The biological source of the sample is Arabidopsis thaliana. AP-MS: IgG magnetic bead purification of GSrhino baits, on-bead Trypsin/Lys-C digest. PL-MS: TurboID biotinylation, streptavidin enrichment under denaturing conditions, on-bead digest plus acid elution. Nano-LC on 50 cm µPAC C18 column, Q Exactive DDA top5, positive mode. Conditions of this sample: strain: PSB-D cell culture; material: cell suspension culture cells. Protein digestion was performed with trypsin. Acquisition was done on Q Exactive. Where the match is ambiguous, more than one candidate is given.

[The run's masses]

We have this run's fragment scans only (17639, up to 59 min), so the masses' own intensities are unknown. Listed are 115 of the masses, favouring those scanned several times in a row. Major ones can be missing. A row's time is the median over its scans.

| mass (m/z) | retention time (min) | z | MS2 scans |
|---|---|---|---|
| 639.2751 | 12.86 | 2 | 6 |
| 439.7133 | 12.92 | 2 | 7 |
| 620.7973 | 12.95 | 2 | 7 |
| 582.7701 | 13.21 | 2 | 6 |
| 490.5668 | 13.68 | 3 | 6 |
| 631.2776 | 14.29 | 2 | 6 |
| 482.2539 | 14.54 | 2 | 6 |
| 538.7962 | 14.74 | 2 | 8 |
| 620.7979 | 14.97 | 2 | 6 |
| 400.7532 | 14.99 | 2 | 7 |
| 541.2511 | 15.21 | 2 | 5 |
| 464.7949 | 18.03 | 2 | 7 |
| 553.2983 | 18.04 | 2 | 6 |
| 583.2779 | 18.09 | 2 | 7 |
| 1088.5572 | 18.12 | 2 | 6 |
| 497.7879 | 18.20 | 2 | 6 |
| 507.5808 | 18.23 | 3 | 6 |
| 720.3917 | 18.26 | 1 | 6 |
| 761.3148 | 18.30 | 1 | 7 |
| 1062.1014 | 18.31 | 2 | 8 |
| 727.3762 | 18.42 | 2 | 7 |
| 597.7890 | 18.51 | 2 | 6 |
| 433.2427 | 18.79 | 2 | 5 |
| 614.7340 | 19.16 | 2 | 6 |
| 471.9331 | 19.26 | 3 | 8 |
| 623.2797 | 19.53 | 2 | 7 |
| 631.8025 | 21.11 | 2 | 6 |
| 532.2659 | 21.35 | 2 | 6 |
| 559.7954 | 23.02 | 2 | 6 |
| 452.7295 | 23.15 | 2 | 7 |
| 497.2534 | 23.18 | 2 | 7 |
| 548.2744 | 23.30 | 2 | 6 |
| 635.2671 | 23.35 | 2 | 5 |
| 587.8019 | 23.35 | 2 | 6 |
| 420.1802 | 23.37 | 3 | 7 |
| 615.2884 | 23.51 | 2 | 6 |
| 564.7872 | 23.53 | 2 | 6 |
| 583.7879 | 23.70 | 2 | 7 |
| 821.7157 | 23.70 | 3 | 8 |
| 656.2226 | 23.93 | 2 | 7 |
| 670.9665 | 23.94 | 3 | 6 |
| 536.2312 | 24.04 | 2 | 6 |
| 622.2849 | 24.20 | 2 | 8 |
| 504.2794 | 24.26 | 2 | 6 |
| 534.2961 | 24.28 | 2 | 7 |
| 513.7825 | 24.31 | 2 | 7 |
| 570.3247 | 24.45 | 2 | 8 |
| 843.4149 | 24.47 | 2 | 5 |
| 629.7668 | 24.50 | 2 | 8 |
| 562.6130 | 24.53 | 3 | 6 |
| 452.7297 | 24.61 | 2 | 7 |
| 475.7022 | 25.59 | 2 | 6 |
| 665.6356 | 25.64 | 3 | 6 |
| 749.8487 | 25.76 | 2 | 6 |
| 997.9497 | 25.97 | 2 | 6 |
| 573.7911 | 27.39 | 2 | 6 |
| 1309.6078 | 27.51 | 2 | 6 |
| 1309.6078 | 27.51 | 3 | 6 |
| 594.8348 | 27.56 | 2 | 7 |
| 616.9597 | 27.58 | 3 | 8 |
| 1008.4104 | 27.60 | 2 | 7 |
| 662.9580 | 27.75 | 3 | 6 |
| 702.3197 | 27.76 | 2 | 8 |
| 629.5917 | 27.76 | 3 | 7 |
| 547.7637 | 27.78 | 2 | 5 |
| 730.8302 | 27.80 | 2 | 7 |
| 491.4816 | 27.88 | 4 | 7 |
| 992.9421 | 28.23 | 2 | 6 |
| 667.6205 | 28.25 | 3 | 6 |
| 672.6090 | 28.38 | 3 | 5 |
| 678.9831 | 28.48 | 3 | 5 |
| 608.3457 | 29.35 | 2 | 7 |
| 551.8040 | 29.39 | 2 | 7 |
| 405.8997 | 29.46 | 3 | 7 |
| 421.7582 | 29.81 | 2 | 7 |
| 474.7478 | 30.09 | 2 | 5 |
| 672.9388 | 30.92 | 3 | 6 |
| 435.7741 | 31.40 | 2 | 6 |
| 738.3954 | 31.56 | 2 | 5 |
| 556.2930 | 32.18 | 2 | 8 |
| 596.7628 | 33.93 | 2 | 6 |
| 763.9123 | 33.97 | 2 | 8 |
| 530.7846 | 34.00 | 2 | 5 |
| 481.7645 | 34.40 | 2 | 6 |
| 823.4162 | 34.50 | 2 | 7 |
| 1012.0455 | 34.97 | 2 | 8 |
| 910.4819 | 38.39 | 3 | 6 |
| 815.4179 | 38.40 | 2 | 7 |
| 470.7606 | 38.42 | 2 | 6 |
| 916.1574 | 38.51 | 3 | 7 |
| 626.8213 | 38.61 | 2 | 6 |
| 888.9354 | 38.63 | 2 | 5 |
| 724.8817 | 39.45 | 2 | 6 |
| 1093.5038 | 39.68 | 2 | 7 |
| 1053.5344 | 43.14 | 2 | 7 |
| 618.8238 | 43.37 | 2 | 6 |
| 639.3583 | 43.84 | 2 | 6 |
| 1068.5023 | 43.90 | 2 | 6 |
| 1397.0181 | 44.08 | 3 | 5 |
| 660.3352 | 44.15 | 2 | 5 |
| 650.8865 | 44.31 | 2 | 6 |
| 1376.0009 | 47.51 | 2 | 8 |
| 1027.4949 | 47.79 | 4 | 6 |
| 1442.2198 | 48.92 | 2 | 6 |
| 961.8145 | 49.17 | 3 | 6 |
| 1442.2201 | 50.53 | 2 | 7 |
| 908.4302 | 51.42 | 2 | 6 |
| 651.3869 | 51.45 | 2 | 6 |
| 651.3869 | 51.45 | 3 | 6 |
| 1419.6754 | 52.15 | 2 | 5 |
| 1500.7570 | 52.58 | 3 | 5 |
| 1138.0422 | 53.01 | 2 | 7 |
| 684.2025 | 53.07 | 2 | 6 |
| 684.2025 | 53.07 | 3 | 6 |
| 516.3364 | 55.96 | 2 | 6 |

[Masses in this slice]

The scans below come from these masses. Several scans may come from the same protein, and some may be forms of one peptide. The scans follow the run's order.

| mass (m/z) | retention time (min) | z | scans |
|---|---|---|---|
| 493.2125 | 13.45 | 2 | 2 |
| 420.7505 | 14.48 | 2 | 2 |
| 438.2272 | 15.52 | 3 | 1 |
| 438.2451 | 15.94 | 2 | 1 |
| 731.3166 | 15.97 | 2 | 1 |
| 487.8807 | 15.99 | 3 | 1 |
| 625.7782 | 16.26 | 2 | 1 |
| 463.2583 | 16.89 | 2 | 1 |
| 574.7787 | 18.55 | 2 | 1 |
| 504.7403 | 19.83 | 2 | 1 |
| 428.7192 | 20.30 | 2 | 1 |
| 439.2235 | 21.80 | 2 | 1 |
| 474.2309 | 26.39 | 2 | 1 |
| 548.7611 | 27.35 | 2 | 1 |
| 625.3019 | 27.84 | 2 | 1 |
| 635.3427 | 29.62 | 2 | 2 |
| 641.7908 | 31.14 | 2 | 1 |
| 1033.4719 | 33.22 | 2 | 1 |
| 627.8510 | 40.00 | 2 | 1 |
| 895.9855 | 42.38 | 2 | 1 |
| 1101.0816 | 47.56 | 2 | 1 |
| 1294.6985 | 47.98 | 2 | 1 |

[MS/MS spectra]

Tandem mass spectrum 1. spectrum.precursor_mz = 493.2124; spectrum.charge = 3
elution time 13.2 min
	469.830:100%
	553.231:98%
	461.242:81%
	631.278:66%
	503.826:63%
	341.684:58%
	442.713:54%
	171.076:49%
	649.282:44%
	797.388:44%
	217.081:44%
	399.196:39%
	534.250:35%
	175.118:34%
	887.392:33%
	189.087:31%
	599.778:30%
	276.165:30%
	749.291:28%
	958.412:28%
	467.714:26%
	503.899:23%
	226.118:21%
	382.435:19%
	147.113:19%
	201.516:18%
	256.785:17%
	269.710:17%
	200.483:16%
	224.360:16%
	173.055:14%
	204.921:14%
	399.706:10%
Fragment matches:
553.231	y9++
631.278	y11++
649.282	y5
217.081	b2
534.250	y4
175.118	y1
887.392	y7
189.087	a2
276.165	y2
958.412	y8
Peptide: TDGVM[+15.9949]ATHDEETR
Conf.: 99%
Source protein: Phospholipase D beta 1 (PLDBETA1, P93733)

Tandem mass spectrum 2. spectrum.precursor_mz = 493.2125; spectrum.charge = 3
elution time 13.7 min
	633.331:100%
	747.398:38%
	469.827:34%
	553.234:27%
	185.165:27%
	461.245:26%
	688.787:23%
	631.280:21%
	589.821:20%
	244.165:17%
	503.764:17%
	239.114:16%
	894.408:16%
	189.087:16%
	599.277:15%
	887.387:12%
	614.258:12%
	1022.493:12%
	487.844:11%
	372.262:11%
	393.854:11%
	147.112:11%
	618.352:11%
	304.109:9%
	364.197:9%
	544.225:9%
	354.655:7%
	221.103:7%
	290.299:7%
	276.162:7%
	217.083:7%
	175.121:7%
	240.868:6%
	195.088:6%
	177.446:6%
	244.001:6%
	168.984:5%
The same precursor as scan 1 and at about the same time. The peaks in common include that scan's b2, y1, y2, y7, y9++ and y11++.
Fragment matches:
553.234	y9++
688.787	y12++
631.280	y11++
189.087	a2
599.277	y11-CH4SO++
887.387	y7
544.225	y9-H2O++
276.162	y2
217.083	b2
175.121	y1
Peptide: TDGVM[+15.9949]ATHDEETR
Conf.: 99%
Source protein: Phospholipase D beta 1 (PLDBETA1, P93733)

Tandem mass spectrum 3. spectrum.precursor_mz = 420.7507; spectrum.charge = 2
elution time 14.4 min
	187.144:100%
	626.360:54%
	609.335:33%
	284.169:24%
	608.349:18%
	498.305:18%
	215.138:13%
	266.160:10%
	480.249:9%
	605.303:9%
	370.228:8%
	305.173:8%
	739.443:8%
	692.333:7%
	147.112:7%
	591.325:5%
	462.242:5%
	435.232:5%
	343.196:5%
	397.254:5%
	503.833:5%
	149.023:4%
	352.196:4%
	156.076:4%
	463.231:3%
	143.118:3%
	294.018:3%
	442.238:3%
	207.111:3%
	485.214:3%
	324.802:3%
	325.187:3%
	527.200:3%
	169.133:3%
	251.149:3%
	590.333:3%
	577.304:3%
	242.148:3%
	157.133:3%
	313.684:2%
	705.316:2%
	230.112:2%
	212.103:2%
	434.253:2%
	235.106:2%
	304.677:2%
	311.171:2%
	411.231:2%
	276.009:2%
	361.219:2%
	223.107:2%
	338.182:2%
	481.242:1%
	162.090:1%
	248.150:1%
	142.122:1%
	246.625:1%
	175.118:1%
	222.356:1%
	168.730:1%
Fragment matches:
187.144	a2
626.360	y5
609.335	y5-NH3
284.169	y2
608.349	y5-H2O
498.305	y4
215.138	b2
266.160	y2-H2O
370.228	y6++
305.173	y5-NH3++
739.443	y6
147.112	y1
343.196	b3
397.254	y3
352.196	internal TIH
325.187	b3-H2O
251.149	internal IH
242.148	internal LQ
313.684	y5++
230.112	internal QT
212.103	internal QT-H2O
304.677	y5-H2O++
361.219	y6-H2O++
Peptide: TLQTIHK
Conf.: 99%
Source protein: Phospholipase D beta 1 (PLDBETA1, P93733)

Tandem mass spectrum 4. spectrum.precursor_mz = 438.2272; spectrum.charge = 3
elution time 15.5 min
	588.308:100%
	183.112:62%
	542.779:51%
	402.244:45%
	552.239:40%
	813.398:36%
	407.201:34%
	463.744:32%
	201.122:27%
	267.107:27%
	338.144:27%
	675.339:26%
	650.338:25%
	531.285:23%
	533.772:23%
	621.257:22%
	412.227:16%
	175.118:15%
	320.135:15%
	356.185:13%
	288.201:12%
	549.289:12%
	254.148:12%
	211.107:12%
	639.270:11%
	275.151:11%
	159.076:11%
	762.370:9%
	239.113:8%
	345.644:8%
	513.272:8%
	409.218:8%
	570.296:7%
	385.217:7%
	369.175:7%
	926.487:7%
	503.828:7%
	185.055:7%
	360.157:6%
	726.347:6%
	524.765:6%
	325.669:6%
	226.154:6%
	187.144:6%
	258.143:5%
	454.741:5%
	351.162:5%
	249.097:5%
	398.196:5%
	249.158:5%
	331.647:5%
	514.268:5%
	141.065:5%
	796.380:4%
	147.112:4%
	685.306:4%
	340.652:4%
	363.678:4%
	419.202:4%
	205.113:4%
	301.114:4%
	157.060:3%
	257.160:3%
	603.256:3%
Fragment matches:
542.779	y9++
813.398	y6
407.201	y6++
463.744	y7++
201.122	a2
650.338	y5
533.772	y9-H2O++
412.227	y3
549.289	y4
211.107	b2-H2O
275.151	y4++
369.175	b4-H2O
926.487	y7
325.669	y5++
258.143	a3
454.741	y7-H2O++
398.196	y6-H2O++
514.268	y8++
796.380	y6-NH3
147.112	y1
257.160	y2-H2O
Peptide: EVGTIYTHHQK
Conf.: 99%
Source protein: Phospholipase D beta 1 (PLDBETA1, P93733) (or a close relative)

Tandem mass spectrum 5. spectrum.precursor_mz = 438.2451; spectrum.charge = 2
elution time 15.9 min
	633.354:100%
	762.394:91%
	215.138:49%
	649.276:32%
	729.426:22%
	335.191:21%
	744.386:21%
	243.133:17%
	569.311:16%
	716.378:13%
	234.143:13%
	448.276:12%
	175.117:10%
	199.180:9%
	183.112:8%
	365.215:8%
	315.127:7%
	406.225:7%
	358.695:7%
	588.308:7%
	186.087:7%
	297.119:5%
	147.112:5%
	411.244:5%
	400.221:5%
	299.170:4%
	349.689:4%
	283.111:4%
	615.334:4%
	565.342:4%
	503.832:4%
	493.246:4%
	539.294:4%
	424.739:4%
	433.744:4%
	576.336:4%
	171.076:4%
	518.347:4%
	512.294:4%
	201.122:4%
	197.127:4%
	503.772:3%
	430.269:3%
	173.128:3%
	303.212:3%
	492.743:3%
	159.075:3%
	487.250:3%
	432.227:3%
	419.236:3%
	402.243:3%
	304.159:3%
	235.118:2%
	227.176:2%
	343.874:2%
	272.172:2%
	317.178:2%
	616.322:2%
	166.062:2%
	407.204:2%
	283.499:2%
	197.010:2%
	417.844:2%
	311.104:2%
Fragment matches:
633.354	y6
762.394	y7
215.138	a2
335.191	y3
744.386	y7-H2O
243.133	b2
234.143	y2
448.276	y4
315.127	internal EGQ
186.087	internal GQ
297.119	internal EGQ-H2O
147.112	y1
299.170	internal GQL
576.336	y5
317.178	y6++
616.322	y6-NH3
Peptide: IEGQLTSK
Conf.: 99%
Source protein: Phospholipase D beta 1 (PLDBETA1, P93733)

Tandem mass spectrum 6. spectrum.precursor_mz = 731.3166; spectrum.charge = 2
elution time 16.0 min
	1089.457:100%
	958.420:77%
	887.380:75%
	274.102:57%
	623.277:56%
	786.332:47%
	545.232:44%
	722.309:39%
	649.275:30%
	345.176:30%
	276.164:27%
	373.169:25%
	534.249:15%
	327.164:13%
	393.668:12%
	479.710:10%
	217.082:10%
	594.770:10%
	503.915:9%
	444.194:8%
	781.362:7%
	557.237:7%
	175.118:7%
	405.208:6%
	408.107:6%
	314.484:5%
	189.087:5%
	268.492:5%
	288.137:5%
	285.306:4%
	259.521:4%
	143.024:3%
Compared with scan 1, this peptide measures about 16.00 Da lighter. Recurring here: scan 1's b2, y1, y2, y4, y5, y7 and y8. Moved by the same mass, divided by the ion's charge: scan 1's y9++ to 545.232, y11++ to 623.277.
Fragment matches:
1089.457	y9
958.420	y8
887.380	y7
274.102	b3
623.277	y11++
786.332	y6
545.232	y9++
722.309	prec-H2O++
649.275	y5
345.176	a4
276.164	y2
373.169	b4
534.249	y4
393.668	y6++
479.710	y8++
217.082	b2
594.770	y10++
444.194	y7++
557.237	b6-H2O
175.118	y1
405.208	y3
189.087	a2
288.137	internal GVM
Peptide: TDGVMATHDEETR
Conf.: 99%
Source protein: Phospholipase D beta 1 (PLDBETA1, P93733)

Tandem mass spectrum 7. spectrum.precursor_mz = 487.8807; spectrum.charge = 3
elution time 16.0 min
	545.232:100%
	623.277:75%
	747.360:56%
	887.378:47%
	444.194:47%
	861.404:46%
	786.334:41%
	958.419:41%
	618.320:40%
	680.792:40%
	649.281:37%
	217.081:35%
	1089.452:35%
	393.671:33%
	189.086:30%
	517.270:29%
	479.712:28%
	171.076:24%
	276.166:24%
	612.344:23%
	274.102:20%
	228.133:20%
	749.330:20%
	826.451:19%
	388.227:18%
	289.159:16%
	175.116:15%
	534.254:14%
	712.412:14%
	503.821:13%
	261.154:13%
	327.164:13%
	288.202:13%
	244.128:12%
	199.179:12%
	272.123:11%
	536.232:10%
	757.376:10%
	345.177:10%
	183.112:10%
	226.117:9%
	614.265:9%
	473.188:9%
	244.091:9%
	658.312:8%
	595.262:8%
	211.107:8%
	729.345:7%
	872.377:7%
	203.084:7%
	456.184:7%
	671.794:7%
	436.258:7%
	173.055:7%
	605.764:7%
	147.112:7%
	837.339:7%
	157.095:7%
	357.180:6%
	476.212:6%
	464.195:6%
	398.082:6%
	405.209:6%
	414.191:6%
The same neutral mass as scan 6, at another charge and at about the same time. Recurring here: that scan's y6++, y7, y7++, y8, y8++, y9, y9++ and y11++.
Fragment matches:
545.232	y9++
623.277	y11++
887.378	y7
444.194	y7++
786.334	y6
958.419	y8
680.792	y12++
649.281	y5
217.081	b2
1089.452	y9
393.671	y6++
189.086	a2
479.712	y8++
276.166	y2
274.102	b3
175.116	y1
534.254	y4
272.123	internal DGV
536.232	y9-H2O++
614.265	y11-H2O++
203.084	internal MA
671.794	y12-H2O++
173.055	internal DG
157.095	internal GV
405.209	y3
Peptide: TDGVMATHDEETR
Conf.: 99%
Source protein: Phospholipase D beta 1 (PLDBETA1, P93733)

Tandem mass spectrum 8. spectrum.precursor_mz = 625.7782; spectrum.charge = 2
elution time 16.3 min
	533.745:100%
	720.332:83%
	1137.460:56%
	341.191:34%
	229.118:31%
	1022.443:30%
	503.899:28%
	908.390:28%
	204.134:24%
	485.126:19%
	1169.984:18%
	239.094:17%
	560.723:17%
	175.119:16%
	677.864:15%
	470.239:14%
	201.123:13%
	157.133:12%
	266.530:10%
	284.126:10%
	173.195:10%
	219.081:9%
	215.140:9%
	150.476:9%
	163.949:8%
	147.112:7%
Fragment matches:
720.332	y6
1137.460	y10
341.191	y3
229.118	b2
1022.443	y9
908.390	y8
204.134	y2
560.723	y10-NH3++
470.239	y4
201.123	a2
219.081	internal MS
147.112	y1
Peptide: LDNGMSYEHGK
Conf.: 99%
Source protein: Phospholipase D beta 1 (PLDBETA1, P93733)

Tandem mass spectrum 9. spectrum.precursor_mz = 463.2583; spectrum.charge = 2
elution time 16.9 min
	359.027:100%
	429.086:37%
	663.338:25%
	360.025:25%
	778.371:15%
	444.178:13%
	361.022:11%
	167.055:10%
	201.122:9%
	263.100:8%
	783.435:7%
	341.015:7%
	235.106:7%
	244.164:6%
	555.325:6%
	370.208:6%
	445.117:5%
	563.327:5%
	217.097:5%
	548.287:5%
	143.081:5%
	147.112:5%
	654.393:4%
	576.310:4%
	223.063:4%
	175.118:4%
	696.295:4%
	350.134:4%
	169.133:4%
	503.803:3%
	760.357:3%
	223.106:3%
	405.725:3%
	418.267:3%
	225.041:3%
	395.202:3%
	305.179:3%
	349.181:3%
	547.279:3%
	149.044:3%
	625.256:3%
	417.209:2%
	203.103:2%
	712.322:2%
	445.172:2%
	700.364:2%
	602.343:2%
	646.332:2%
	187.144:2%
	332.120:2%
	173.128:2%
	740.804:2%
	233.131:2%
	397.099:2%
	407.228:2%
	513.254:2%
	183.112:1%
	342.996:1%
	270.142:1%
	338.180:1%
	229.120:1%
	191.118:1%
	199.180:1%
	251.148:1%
Fragment matches:
201.122	y4-NH3++
783.435	y7
555.325	y5
143.081	b2
147.112	y1
654.393	y6
418.267	y4
305.179	y3
Peptide: AAEVHLGTK
Conf.: 85%
Source protein: Small ribosomal subunit protein uS2z (RPSaA, Q08682)

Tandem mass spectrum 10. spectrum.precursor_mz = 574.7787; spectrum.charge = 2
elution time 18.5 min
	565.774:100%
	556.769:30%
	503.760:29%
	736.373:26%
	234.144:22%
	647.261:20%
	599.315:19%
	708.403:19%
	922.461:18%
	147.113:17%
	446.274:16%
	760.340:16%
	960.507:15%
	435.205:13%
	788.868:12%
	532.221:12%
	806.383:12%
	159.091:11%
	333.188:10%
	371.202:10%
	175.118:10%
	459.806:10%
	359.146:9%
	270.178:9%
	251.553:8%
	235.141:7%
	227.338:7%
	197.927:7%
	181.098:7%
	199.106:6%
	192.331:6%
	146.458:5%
Fragment matches:
565.774	prec-H2O++
736.373	y6
234.144	y2
647.261	b5-H2O
599.315	y5
922.461	y7
147.113	y1
760.340	b6-H2O
159.091	immonium W
371.202	y3
199.106	a2
Peptide: EPWHDLHSK
Conf.: 99%
Source protein: Phospholipase D beta 1 (PLDBETA1, P93733) (or a close relative)

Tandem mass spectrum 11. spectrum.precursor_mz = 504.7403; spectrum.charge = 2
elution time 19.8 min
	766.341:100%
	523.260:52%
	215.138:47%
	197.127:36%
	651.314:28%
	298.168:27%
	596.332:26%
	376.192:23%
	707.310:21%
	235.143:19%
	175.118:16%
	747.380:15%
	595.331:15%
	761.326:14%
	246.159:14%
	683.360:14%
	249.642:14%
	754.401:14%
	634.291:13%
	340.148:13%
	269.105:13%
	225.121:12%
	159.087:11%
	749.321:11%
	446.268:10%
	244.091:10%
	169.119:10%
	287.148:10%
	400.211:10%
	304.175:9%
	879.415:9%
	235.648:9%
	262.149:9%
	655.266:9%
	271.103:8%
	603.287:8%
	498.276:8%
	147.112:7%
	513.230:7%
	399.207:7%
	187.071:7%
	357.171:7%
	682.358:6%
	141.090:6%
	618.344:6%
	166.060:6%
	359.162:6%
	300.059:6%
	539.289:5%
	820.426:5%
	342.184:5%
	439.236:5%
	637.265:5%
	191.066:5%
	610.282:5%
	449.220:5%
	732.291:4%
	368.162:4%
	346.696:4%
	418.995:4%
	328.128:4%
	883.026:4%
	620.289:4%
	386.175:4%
Fragment matches:
766.341	y6
523.260	y4
215.138	a2
651.314	y5
376.192	y3
175.118	y1
634.291	y5-NH3
340.148	b3-H2O
225.121	b2-H2O
749.321	y6-NH3
244.091	internal DQ
879.415	y7
262.149	y2
359.162	y3-NH3
Peptide: EIDQFNSR
Conf.: 99%
Source protein: Homeobox-leucine zipper protein HDG6 (HDG6, Q9FVI6)

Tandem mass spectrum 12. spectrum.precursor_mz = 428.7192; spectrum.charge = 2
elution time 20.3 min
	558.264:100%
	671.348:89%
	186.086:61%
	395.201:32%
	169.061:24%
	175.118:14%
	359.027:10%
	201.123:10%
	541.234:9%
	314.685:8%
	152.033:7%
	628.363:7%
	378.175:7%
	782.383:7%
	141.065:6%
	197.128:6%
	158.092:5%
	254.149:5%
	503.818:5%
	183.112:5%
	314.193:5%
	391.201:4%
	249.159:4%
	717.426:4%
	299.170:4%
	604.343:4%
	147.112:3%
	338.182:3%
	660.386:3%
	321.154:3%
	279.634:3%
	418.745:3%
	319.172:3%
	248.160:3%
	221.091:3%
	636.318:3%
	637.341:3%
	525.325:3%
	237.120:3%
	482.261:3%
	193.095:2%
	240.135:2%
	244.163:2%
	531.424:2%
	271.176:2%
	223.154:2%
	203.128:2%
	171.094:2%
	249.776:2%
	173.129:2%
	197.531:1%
Fragment matches:
558.264	y4
671.348	y5
186.086	b2
395.201	y3
169.061	b2-NH3
175.118	y1
541.234	y4-NH3
378.175	y3-NH3
782.383	y6-NH3
158.092	a2
299.170	b3
338.182	y2
321.154	y2-NH3
279.634	y4++
221.091	internal YG
193.095	internal YG-CO
271.176	a3
Peptide: GQIYGYR
Conf.: 99%
Source protein: Phospholipase D beta 1 (PLDBETA1, P93733) (or a close relative)

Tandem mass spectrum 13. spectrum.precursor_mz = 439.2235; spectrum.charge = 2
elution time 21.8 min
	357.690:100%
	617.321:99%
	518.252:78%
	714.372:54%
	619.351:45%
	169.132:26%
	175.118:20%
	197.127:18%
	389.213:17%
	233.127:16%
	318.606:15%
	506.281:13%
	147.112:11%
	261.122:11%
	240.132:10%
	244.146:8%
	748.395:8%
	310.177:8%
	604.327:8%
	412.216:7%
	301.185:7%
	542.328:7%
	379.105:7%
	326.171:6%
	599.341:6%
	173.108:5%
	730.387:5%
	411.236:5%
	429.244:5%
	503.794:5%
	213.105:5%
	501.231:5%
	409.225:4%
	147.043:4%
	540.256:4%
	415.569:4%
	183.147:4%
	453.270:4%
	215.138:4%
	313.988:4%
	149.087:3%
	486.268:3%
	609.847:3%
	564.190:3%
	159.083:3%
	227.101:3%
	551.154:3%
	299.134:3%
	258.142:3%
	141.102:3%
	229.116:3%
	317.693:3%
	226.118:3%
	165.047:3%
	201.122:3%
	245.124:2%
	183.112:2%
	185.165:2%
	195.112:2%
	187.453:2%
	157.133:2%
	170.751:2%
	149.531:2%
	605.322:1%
Fragment matches:
357.690	y6++
617.321	y5
518.252	y4
714.372	y6
169.132	internal PV-CO
175.118	y1
197.127	internal PV
389.213	y3
233.127	a2
261.122	b2
326.171	internal PVE
501.231	y4-NH3
229.116	internal VE
201.122	internal VE-CO
Peptide: YPVEVDR
Conf.: 98%
Source protein: Phospholipase D beta 1 (PLDBETA1, P93733) (or a close relative)

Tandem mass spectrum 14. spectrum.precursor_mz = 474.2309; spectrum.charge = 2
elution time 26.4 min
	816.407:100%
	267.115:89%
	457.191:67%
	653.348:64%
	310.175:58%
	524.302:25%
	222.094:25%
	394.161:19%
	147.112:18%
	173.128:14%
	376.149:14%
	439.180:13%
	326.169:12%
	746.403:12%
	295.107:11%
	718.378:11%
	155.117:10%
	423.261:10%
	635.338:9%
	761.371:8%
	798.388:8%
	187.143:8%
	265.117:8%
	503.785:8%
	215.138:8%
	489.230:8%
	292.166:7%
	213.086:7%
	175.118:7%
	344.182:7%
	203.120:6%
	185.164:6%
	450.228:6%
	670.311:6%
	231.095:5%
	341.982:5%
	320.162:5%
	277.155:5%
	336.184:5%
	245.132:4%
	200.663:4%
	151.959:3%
Fragment matches:
816.407	y6
267.115	a2
653.348	y5
310.175	y2
524.302	y4
394.161	internal YET
147.112	y1
376.149	internal YET-H2O
326.169	internal ETI-H2O
295.107	b2
423.261	y3
635.338	y5-H2O
798.388	y6-H2O
187.143	internal TI-CO
215.138	internal TI
292.166	y2-H2O
213.086	internal ET-H2O
344.182	internal ETI
231.095	internal ET
277.155	internal IY
Peptide: MYETIYK
Conf.: 99%
Source protein: Phospholipase D beta 1 (PLDBETA1, P93733)

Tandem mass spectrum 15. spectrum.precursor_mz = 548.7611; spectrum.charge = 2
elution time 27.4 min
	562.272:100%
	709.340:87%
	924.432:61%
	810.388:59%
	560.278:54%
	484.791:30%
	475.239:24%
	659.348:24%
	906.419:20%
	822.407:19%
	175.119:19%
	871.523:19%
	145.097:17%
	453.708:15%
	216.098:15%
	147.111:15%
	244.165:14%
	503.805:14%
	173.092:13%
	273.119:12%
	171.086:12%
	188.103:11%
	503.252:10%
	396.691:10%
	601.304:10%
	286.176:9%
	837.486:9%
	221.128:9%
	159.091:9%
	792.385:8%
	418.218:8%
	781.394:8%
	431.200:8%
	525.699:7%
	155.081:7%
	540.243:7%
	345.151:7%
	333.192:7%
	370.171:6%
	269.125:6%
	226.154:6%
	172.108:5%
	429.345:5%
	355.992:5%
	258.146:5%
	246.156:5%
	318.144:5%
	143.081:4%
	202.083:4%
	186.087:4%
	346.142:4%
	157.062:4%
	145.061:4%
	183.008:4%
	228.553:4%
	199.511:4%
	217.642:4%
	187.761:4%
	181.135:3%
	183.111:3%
Fragment matches:
562.272	y5
709.340	y6
924.432	y8
810.388	y7
475.239	y4
906.419	y8-H2O
175.119	y1
145.097	a2
216.098	internal TN
173.092	b2
188.103	internal TN-CO
396.691	y7-H2O++
159.091	immonium W
418.218	y3
155.081	b2-H2O
540.243	prec-NH3++
370.171	b4-H2O
269.125	b3-H2O
202.083	internal SGG
145.061	internal SG
Peptide: ATNTFSGGWR
Conf.: 99%
Source protein: ABC transporter F family member 3 (ABCF3, Q8H0V6)

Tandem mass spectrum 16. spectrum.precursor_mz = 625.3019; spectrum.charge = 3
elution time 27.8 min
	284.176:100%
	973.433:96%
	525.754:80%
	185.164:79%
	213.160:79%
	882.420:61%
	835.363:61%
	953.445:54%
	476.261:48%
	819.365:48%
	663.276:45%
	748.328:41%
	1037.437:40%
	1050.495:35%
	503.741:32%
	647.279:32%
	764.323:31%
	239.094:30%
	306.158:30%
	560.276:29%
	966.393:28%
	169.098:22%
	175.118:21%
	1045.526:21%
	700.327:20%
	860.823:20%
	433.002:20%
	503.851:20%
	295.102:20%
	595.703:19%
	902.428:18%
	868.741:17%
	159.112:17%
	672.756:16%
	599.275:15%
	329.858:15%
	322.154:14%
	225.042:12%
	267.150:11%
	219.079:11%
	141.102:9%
Fragment matches: none
Peptide: no confident match

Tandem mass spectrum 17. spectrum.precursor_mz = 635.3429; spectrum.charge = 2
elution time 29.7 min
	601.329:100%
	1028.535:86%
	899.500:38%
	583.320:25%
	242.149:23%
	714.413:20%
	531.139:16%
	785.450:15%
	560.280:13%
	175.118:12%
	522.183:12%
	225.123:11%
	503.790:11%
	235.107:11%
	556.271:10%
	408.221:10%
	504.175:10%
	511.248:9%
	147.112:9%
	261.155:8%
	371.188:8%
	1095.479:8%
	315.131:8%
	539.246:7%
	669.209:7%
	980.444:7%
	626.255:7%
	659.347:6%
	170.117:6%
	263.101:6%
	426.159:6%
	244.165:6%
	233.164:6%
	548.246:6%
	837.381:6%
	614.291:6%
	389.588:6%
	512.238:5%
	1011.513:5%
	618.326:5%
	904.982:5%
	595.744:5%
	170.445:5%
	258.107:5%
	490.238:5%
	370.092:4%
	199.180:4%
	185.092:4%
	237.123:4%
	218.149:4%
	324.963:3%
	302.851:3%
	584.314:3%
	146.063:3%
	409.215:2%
Fragment matches:
601.329	y5
1028.535	y9
899.500	y8
583.320	y5-H2O
242.149	b2
714.413	y6
785.450	y7
175.118	y1
225.123	b2-NH3
556.271	b5
371.188	b3
315.131	internal ENA
539.246	b5-NH3
1011.513	y9-NH3
258.107	internal QE
Peptide: LQENAIPVTER
Conf.: 99%
Source protein: RBR-type E3 ubiquitin transferase (AXX17_At5g59710, A0A178U9G7)

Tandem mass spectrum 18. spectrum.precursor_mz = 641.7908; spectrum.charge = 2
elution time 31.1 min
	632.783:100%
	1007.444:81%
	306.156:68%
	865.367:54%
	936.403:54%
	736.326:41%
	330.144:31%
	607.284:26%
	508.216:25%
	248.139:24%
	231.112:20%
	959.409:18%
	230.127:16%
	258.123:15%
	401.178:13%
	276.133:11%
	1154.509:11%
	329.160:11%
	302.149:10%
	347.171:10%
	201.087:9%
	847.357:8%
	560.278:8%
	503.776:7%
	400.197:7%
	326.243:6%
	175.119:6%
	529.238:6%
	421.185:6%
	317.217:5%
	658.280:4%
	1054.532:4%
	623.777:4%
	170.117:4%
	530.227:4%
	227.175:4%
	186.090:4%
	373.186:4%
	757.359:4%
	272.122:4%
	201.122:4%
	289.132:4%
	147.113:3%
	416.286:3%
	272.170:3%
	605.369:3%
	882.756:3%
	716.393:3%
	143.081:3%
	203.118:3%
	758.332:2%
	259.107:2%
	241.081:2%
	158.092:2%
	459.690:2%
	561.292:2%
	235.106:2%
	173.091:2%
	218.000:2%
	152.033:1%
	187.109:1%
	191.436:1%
Fragment matches:
632.783	prec-H2O++
1007.444	y9
306.156	y2
865.367	y7
936.403	y8
736.326	y6
330.144	b3-NH3
607.284	y5
508.216	y4
248.139	a2
959.409	b9-H2O
258.123	b2-H2O
401.178	b4-NH3
276.133	b2
1154.509	y10
329.160	b3-H2O
347.171	b3
201.087	internal AE
847.357	y7-H2O
400.197	b4-H2O
175.119	y1
529.238	b5-H2O
421.185	y3
658.280	b6-H2O
530.227	b5-NH3
272.122	internal AAE
289.132	y2-NH3
143.081	internal AA
758.332	b7-NH3
259.107	b2-NH3
158.092	y1-NH3
173.091	internal AE-CO
187.109	internal VS
Peptide: QFAAEEVSDMR
Conf.: 99%
Source protein: Phospholipase D beta 1 (PLDBETA1, P93733)

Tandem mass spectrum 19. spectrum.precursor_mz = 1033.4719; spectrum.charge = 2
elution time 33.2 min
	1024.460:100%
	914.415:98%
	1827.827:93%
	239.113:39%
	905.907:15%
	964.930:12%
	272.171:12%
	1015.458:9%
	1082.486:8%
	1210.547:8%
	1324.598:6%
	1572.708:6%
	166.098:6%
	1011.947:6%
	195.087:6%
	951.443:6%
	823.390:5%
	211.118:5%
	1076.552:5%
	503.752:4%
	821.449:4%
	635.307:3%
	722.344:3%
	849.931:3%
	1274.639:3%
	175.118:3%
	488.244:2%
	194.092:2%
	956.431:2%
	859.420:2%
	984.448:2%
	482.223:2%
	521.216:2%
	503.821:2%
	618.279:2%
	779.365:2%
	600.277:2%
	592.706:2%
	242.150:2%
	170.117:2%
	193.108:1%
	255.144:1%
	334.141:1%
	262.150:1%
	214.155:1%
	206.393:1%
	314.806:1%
Fragment matches:
1024.460	prec-H2O++
914.415	y16++
1827.827	y16
239.113	b2
905.907	y16-NH3++
964.930	y17++
272.171	y2
1082.486	y9
1210.547	y10
1324.598	y11
1572.708	y13
951.443	y8
823.390	y7
211.118	a2
635.307	y5
722.344	y6
175.118	y1
488.244	y4
956.431	y17-NH3++
984.448	b9
618.279	y5-NH3
255.144	y2-NH3
Peptide: HTPGTFTNQMQTSFSEPR
Conf.: 99%
Source protein: Small ribosomal subunit protein uS2z (RPSaA, Q08682) (or a close relative)

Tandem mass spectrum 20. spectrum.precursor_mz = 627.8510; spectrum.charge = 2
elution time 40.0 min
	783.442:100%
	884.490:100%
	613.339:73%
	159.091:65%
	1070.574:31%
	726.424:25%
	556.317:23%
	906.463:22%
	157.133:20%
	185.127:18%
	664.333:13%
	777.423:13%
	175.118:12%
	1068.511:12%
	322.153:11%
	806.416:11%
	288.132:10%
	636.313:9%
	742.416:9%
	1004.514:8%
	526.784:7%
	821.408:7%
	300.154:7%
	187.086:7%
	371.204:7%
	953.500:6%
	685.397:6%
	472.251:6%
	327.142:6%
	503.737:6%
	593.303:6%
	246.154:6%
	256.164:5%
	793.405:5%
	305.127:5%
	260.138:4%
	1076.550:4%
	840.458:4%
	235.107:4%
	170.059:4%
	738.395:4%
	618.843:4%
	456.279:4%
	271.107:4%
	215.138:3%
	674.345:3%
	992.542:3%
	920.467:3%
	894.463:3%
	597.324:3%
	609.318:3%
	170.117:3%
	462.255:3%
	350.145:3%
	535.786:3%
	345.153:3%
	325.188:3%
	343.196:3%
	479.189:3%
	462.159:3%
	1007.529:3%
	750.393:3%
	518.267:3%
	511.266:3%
Fragment matches:
783.442	y8
884.490	y9
613.339	y6
159.091	immonium W
1070.574	y10
726.424	y7
556.317	y5
157.133	a2
185.127	b2
175.118	y1
288.132	internal WT
526.784	y10-H2O++
371.204	b3
472.251	b4
327.142	internal WTG-H2O
246.154	y2
260.138	internal WT-CO
618.843	prec-H2O++
535.786	y10++
345.153	internal WTG
325.188	internal GLGP
511.266	b5-H2O
Peptide: ALWTGLGPNVAR
Conf.: 99%
Source protein: Mitochondrial uncoupling protein 1 (PUMP1, O81845)
Likely also present: WYEIASFPSR, 2+, precursor 628.31. Ions: b2 350.145, b3 479.189, y5 593.303, y6 664.333, y7 777.423, y8 906.463

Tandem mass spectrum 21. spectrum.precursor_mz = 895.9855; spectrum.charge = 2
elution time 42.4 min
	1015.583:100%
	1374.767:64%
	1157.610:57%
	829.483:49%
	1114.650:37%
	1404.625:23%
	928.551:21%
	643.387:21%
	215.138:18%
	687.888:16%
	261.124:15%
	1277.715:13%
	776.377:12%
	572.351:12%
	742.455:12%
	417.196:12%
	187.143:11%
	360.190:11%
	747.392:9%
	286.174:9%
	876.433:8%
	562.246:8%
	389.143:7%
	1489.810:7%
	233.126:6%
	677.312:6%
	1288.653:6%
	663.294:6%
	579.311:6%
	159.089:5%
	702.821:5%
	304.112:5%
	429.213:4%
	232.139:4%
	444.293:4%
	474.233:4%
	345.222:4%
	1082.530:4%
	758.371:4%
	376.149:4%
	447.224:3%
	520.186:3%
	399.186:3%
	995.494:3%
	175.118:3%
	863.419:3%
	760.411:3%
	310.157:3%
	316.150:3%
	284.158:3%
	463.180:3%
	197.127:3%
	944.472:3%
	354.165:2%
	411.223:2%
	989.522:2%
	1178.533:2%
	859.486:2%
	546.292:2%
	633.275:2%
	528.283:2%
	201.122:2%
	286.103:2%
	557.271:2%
Fragment matches:
1015.583	y11
1374.767	y14
829.483	y9
1114.650	y12
928.551	y10
643.387	y7
215.138	b2
687.888	y14++
261.124	internal PY
1277.715	y13
776.377	b7
572.351	y6
742.455	y8
417.196	b4
187.143	a2
360.190	internal PYV
286.174	internal VSV
1489.810	y15
233.126	internal PY-CO
677.312	b6
304.112	internal TSD
232.139	y2
444.293	y4
345.222	y3
758.371	b7-H2O
376.149	internal DPY
447.224	internal PYVS
399.186	b4-H2O
175.118	y1
863.419	b8
284.158	b3-H2O
463.180	internal SDPY
197.127	b2-H2O
944.472	b9-H2O
546.292	internal PYVSV
286.103	internal TSD-H2O
Peptide: ITSDPYVSVSVAGAVIGR
Conf.: 99%
Source protein: Phospholipase D beta 1 (PLDBETA1, P93733)

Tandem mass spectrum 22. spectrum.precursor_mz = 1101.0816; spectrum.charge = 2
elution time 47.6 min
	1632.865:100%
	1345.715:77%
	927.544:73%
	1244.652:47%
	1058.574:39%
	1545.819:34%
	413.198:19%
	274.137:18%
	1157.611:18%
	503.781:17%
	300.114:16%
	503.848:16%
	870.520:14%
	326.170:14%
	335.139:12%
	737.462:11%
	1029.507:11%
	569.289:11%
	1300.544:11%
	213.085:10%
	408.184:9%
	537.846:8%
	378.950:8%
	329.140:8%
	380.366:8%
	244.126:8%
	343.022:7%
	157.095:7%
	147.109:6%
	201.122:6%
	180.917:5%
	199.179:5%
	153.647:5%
Fragment matches:
1632.865	y15
1345.715	y12
927.544	y9
1244.652	y11
1058.574	y10
1545.819	y14
413.198	internal SPDI
300.114	internal SPD
870.520	y8
326.170	internal PDI
569.289	b6
213.085	internal PD
244.126	b3
157.095	b2
147.109	y1
201.122	internal IS
Peptide: GVSPDISSLTWMGPIVSDVIK
Conf.: 90%
Source protein: Peroxisomal ATPase PEX1 (PEX1, Q9FNP1)

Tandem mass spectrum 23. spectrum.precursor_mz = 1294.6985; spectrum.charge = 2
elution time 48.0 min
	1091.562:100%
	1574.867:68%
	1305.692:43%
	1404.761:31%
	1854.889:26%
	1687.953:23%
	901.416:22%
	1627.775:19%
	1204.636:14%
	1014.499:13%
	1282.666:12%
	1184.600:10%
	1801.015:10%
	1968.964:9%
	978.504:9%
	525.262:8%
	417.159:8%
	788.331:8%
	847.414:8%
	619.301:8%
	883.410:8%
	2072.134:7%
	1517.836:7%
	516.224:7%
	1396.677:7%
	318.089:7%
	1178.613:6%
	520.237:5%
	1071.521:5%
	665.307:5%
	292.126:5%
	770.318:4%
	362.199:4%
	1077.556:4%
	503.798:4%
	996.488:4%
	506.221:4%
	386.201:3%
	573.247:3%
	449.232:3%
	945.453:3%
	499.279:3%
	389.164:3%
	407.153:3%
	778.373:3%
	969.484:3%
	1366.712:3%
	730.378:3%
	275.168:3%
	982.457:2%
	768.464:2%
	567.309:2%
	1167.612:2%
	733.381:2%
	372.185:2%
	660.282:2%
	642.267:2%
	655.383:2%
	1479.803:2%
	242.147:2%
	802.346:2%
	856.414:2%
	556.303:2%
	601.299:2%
Fragment matches:
1091.562	y10
1574.867	y15
1305.692	y12
1404.761	y13
1687.953	y16
901.416	b9
1204.636	y11
1014.499	b10
1184.600	b12
1801.015	y17
525.262	y5
417.159	b4
788.331	b8
883.410	b9-H2O
1517.836	y14
516.224	b5
318.089	b3
1071.521	b11
770.318	b8-H2O
362.199	y4
996.488	b10-H2O
386.201	internal GSQL
573.247	b6
389.164	a4
1366.712	b14-H2O
275.168	y3
567.309	internal PVEQI
372.185	internal VGSQ
660.282	b7
642.267	b7-H2O
1479.803	b15-H2O
242.147	internal QL
Peptide: DSDVVGSQLIGLVTIPVEQIYSGAK
Conf.: 99%
Source protein: Phospholipase D beta 1 (PLDBETA1, P93733)

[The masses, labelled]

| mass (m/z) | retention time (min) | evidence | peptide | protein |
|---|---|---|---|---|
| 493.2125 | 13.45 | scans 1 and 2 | TDGVM[+15.9949]ATHDEETR | PLDBETA1 |
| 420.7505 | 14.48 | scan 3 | TLQTIHK | PLDBETA1 |
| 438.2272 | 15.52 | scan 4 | EVGTIYTHHQK | PLDBETA1 (or a close relative) |
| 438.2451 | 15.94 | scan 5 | IEGQLTSK | PLDBETA1 |
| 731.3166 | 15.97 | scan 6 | TDGVMATHDEETR | PLDBETA1 |
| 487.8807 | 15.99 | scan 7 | TDGVMATHDEETR | PLDBETA1 |
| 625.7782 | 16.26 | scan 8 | LDNGMSYEHGK | PLDBETA1 |
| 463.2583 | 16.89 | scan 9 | AAEVHLGTK | RPSaA |
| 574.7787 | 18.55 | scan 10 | EPWHDLHSK | PLDBETA1 (or a close relative) |
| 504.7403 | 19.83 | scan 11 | EIDQFNSR | HDG6 |
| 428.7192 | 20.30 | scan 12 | GQIYGYR | PLDBETA1 (or a close relative) |
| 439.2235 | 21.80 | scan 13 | YPVEVDR | PLDBETA1 (or a close relative) |
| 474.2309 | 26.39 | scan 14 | MYETIYK | PLDBETA1 |
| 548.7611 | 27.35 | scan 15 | ATNTFSGGWR | ABCF3 |
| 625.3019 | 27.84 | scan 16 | not assigned | - |
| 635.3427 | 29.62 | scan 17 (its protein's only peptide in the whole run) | LQENAIPVTER | RBR-type E3 ubiquitin transferase (A0A178U9G7) (rests on one peptide) |
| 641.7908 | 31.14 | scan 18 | QFAAEEVSDMR | PLDBETA1 |
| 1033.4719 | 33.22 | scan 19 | HTPGTFTNQMQTSFSEPR | RPSaA (or a close relative) |
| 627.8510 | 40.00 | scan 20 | ALWTGLGPNVAR | PUMP1 |
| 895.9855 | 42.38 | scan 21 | ITSDPYVSVSVAGAVIGR | PLDBETA1 |
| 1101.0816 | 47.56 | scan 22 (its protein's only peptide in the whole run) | GVSPDISSLTWMGPIVSDVIK | PEX1 (rests on one peptide) |
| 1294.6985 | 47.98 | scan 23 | DSDVVGSQLIGLVTIPVEQIYSGAK | PLDBETA1 |

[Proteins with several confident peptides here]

- Scans 1, 2, 3, 4, 5, 6, 7, 8, 10, 12, 13, 14, 18, 21 and 23: 12 peptides of Phospholipase D beta 1 (PLDBETA1, P93733). These scans cover residues 306-331, 364-388, 468-478, 552-564, 592-602, 641-647, 665-673, 868-874, 985-991, 1028-1038 and 1044-1050 of its 1083 residues. 4 of the peptides could also come from a close relative.
- Scans 9 and 19: 2 peptides of Small ribosomal subunit protein uS2z (RPSaA, Q08682). These scans cover residues 24-32 and 107-124 of its 298 residues. 1 of the peptides could also come from a close relative.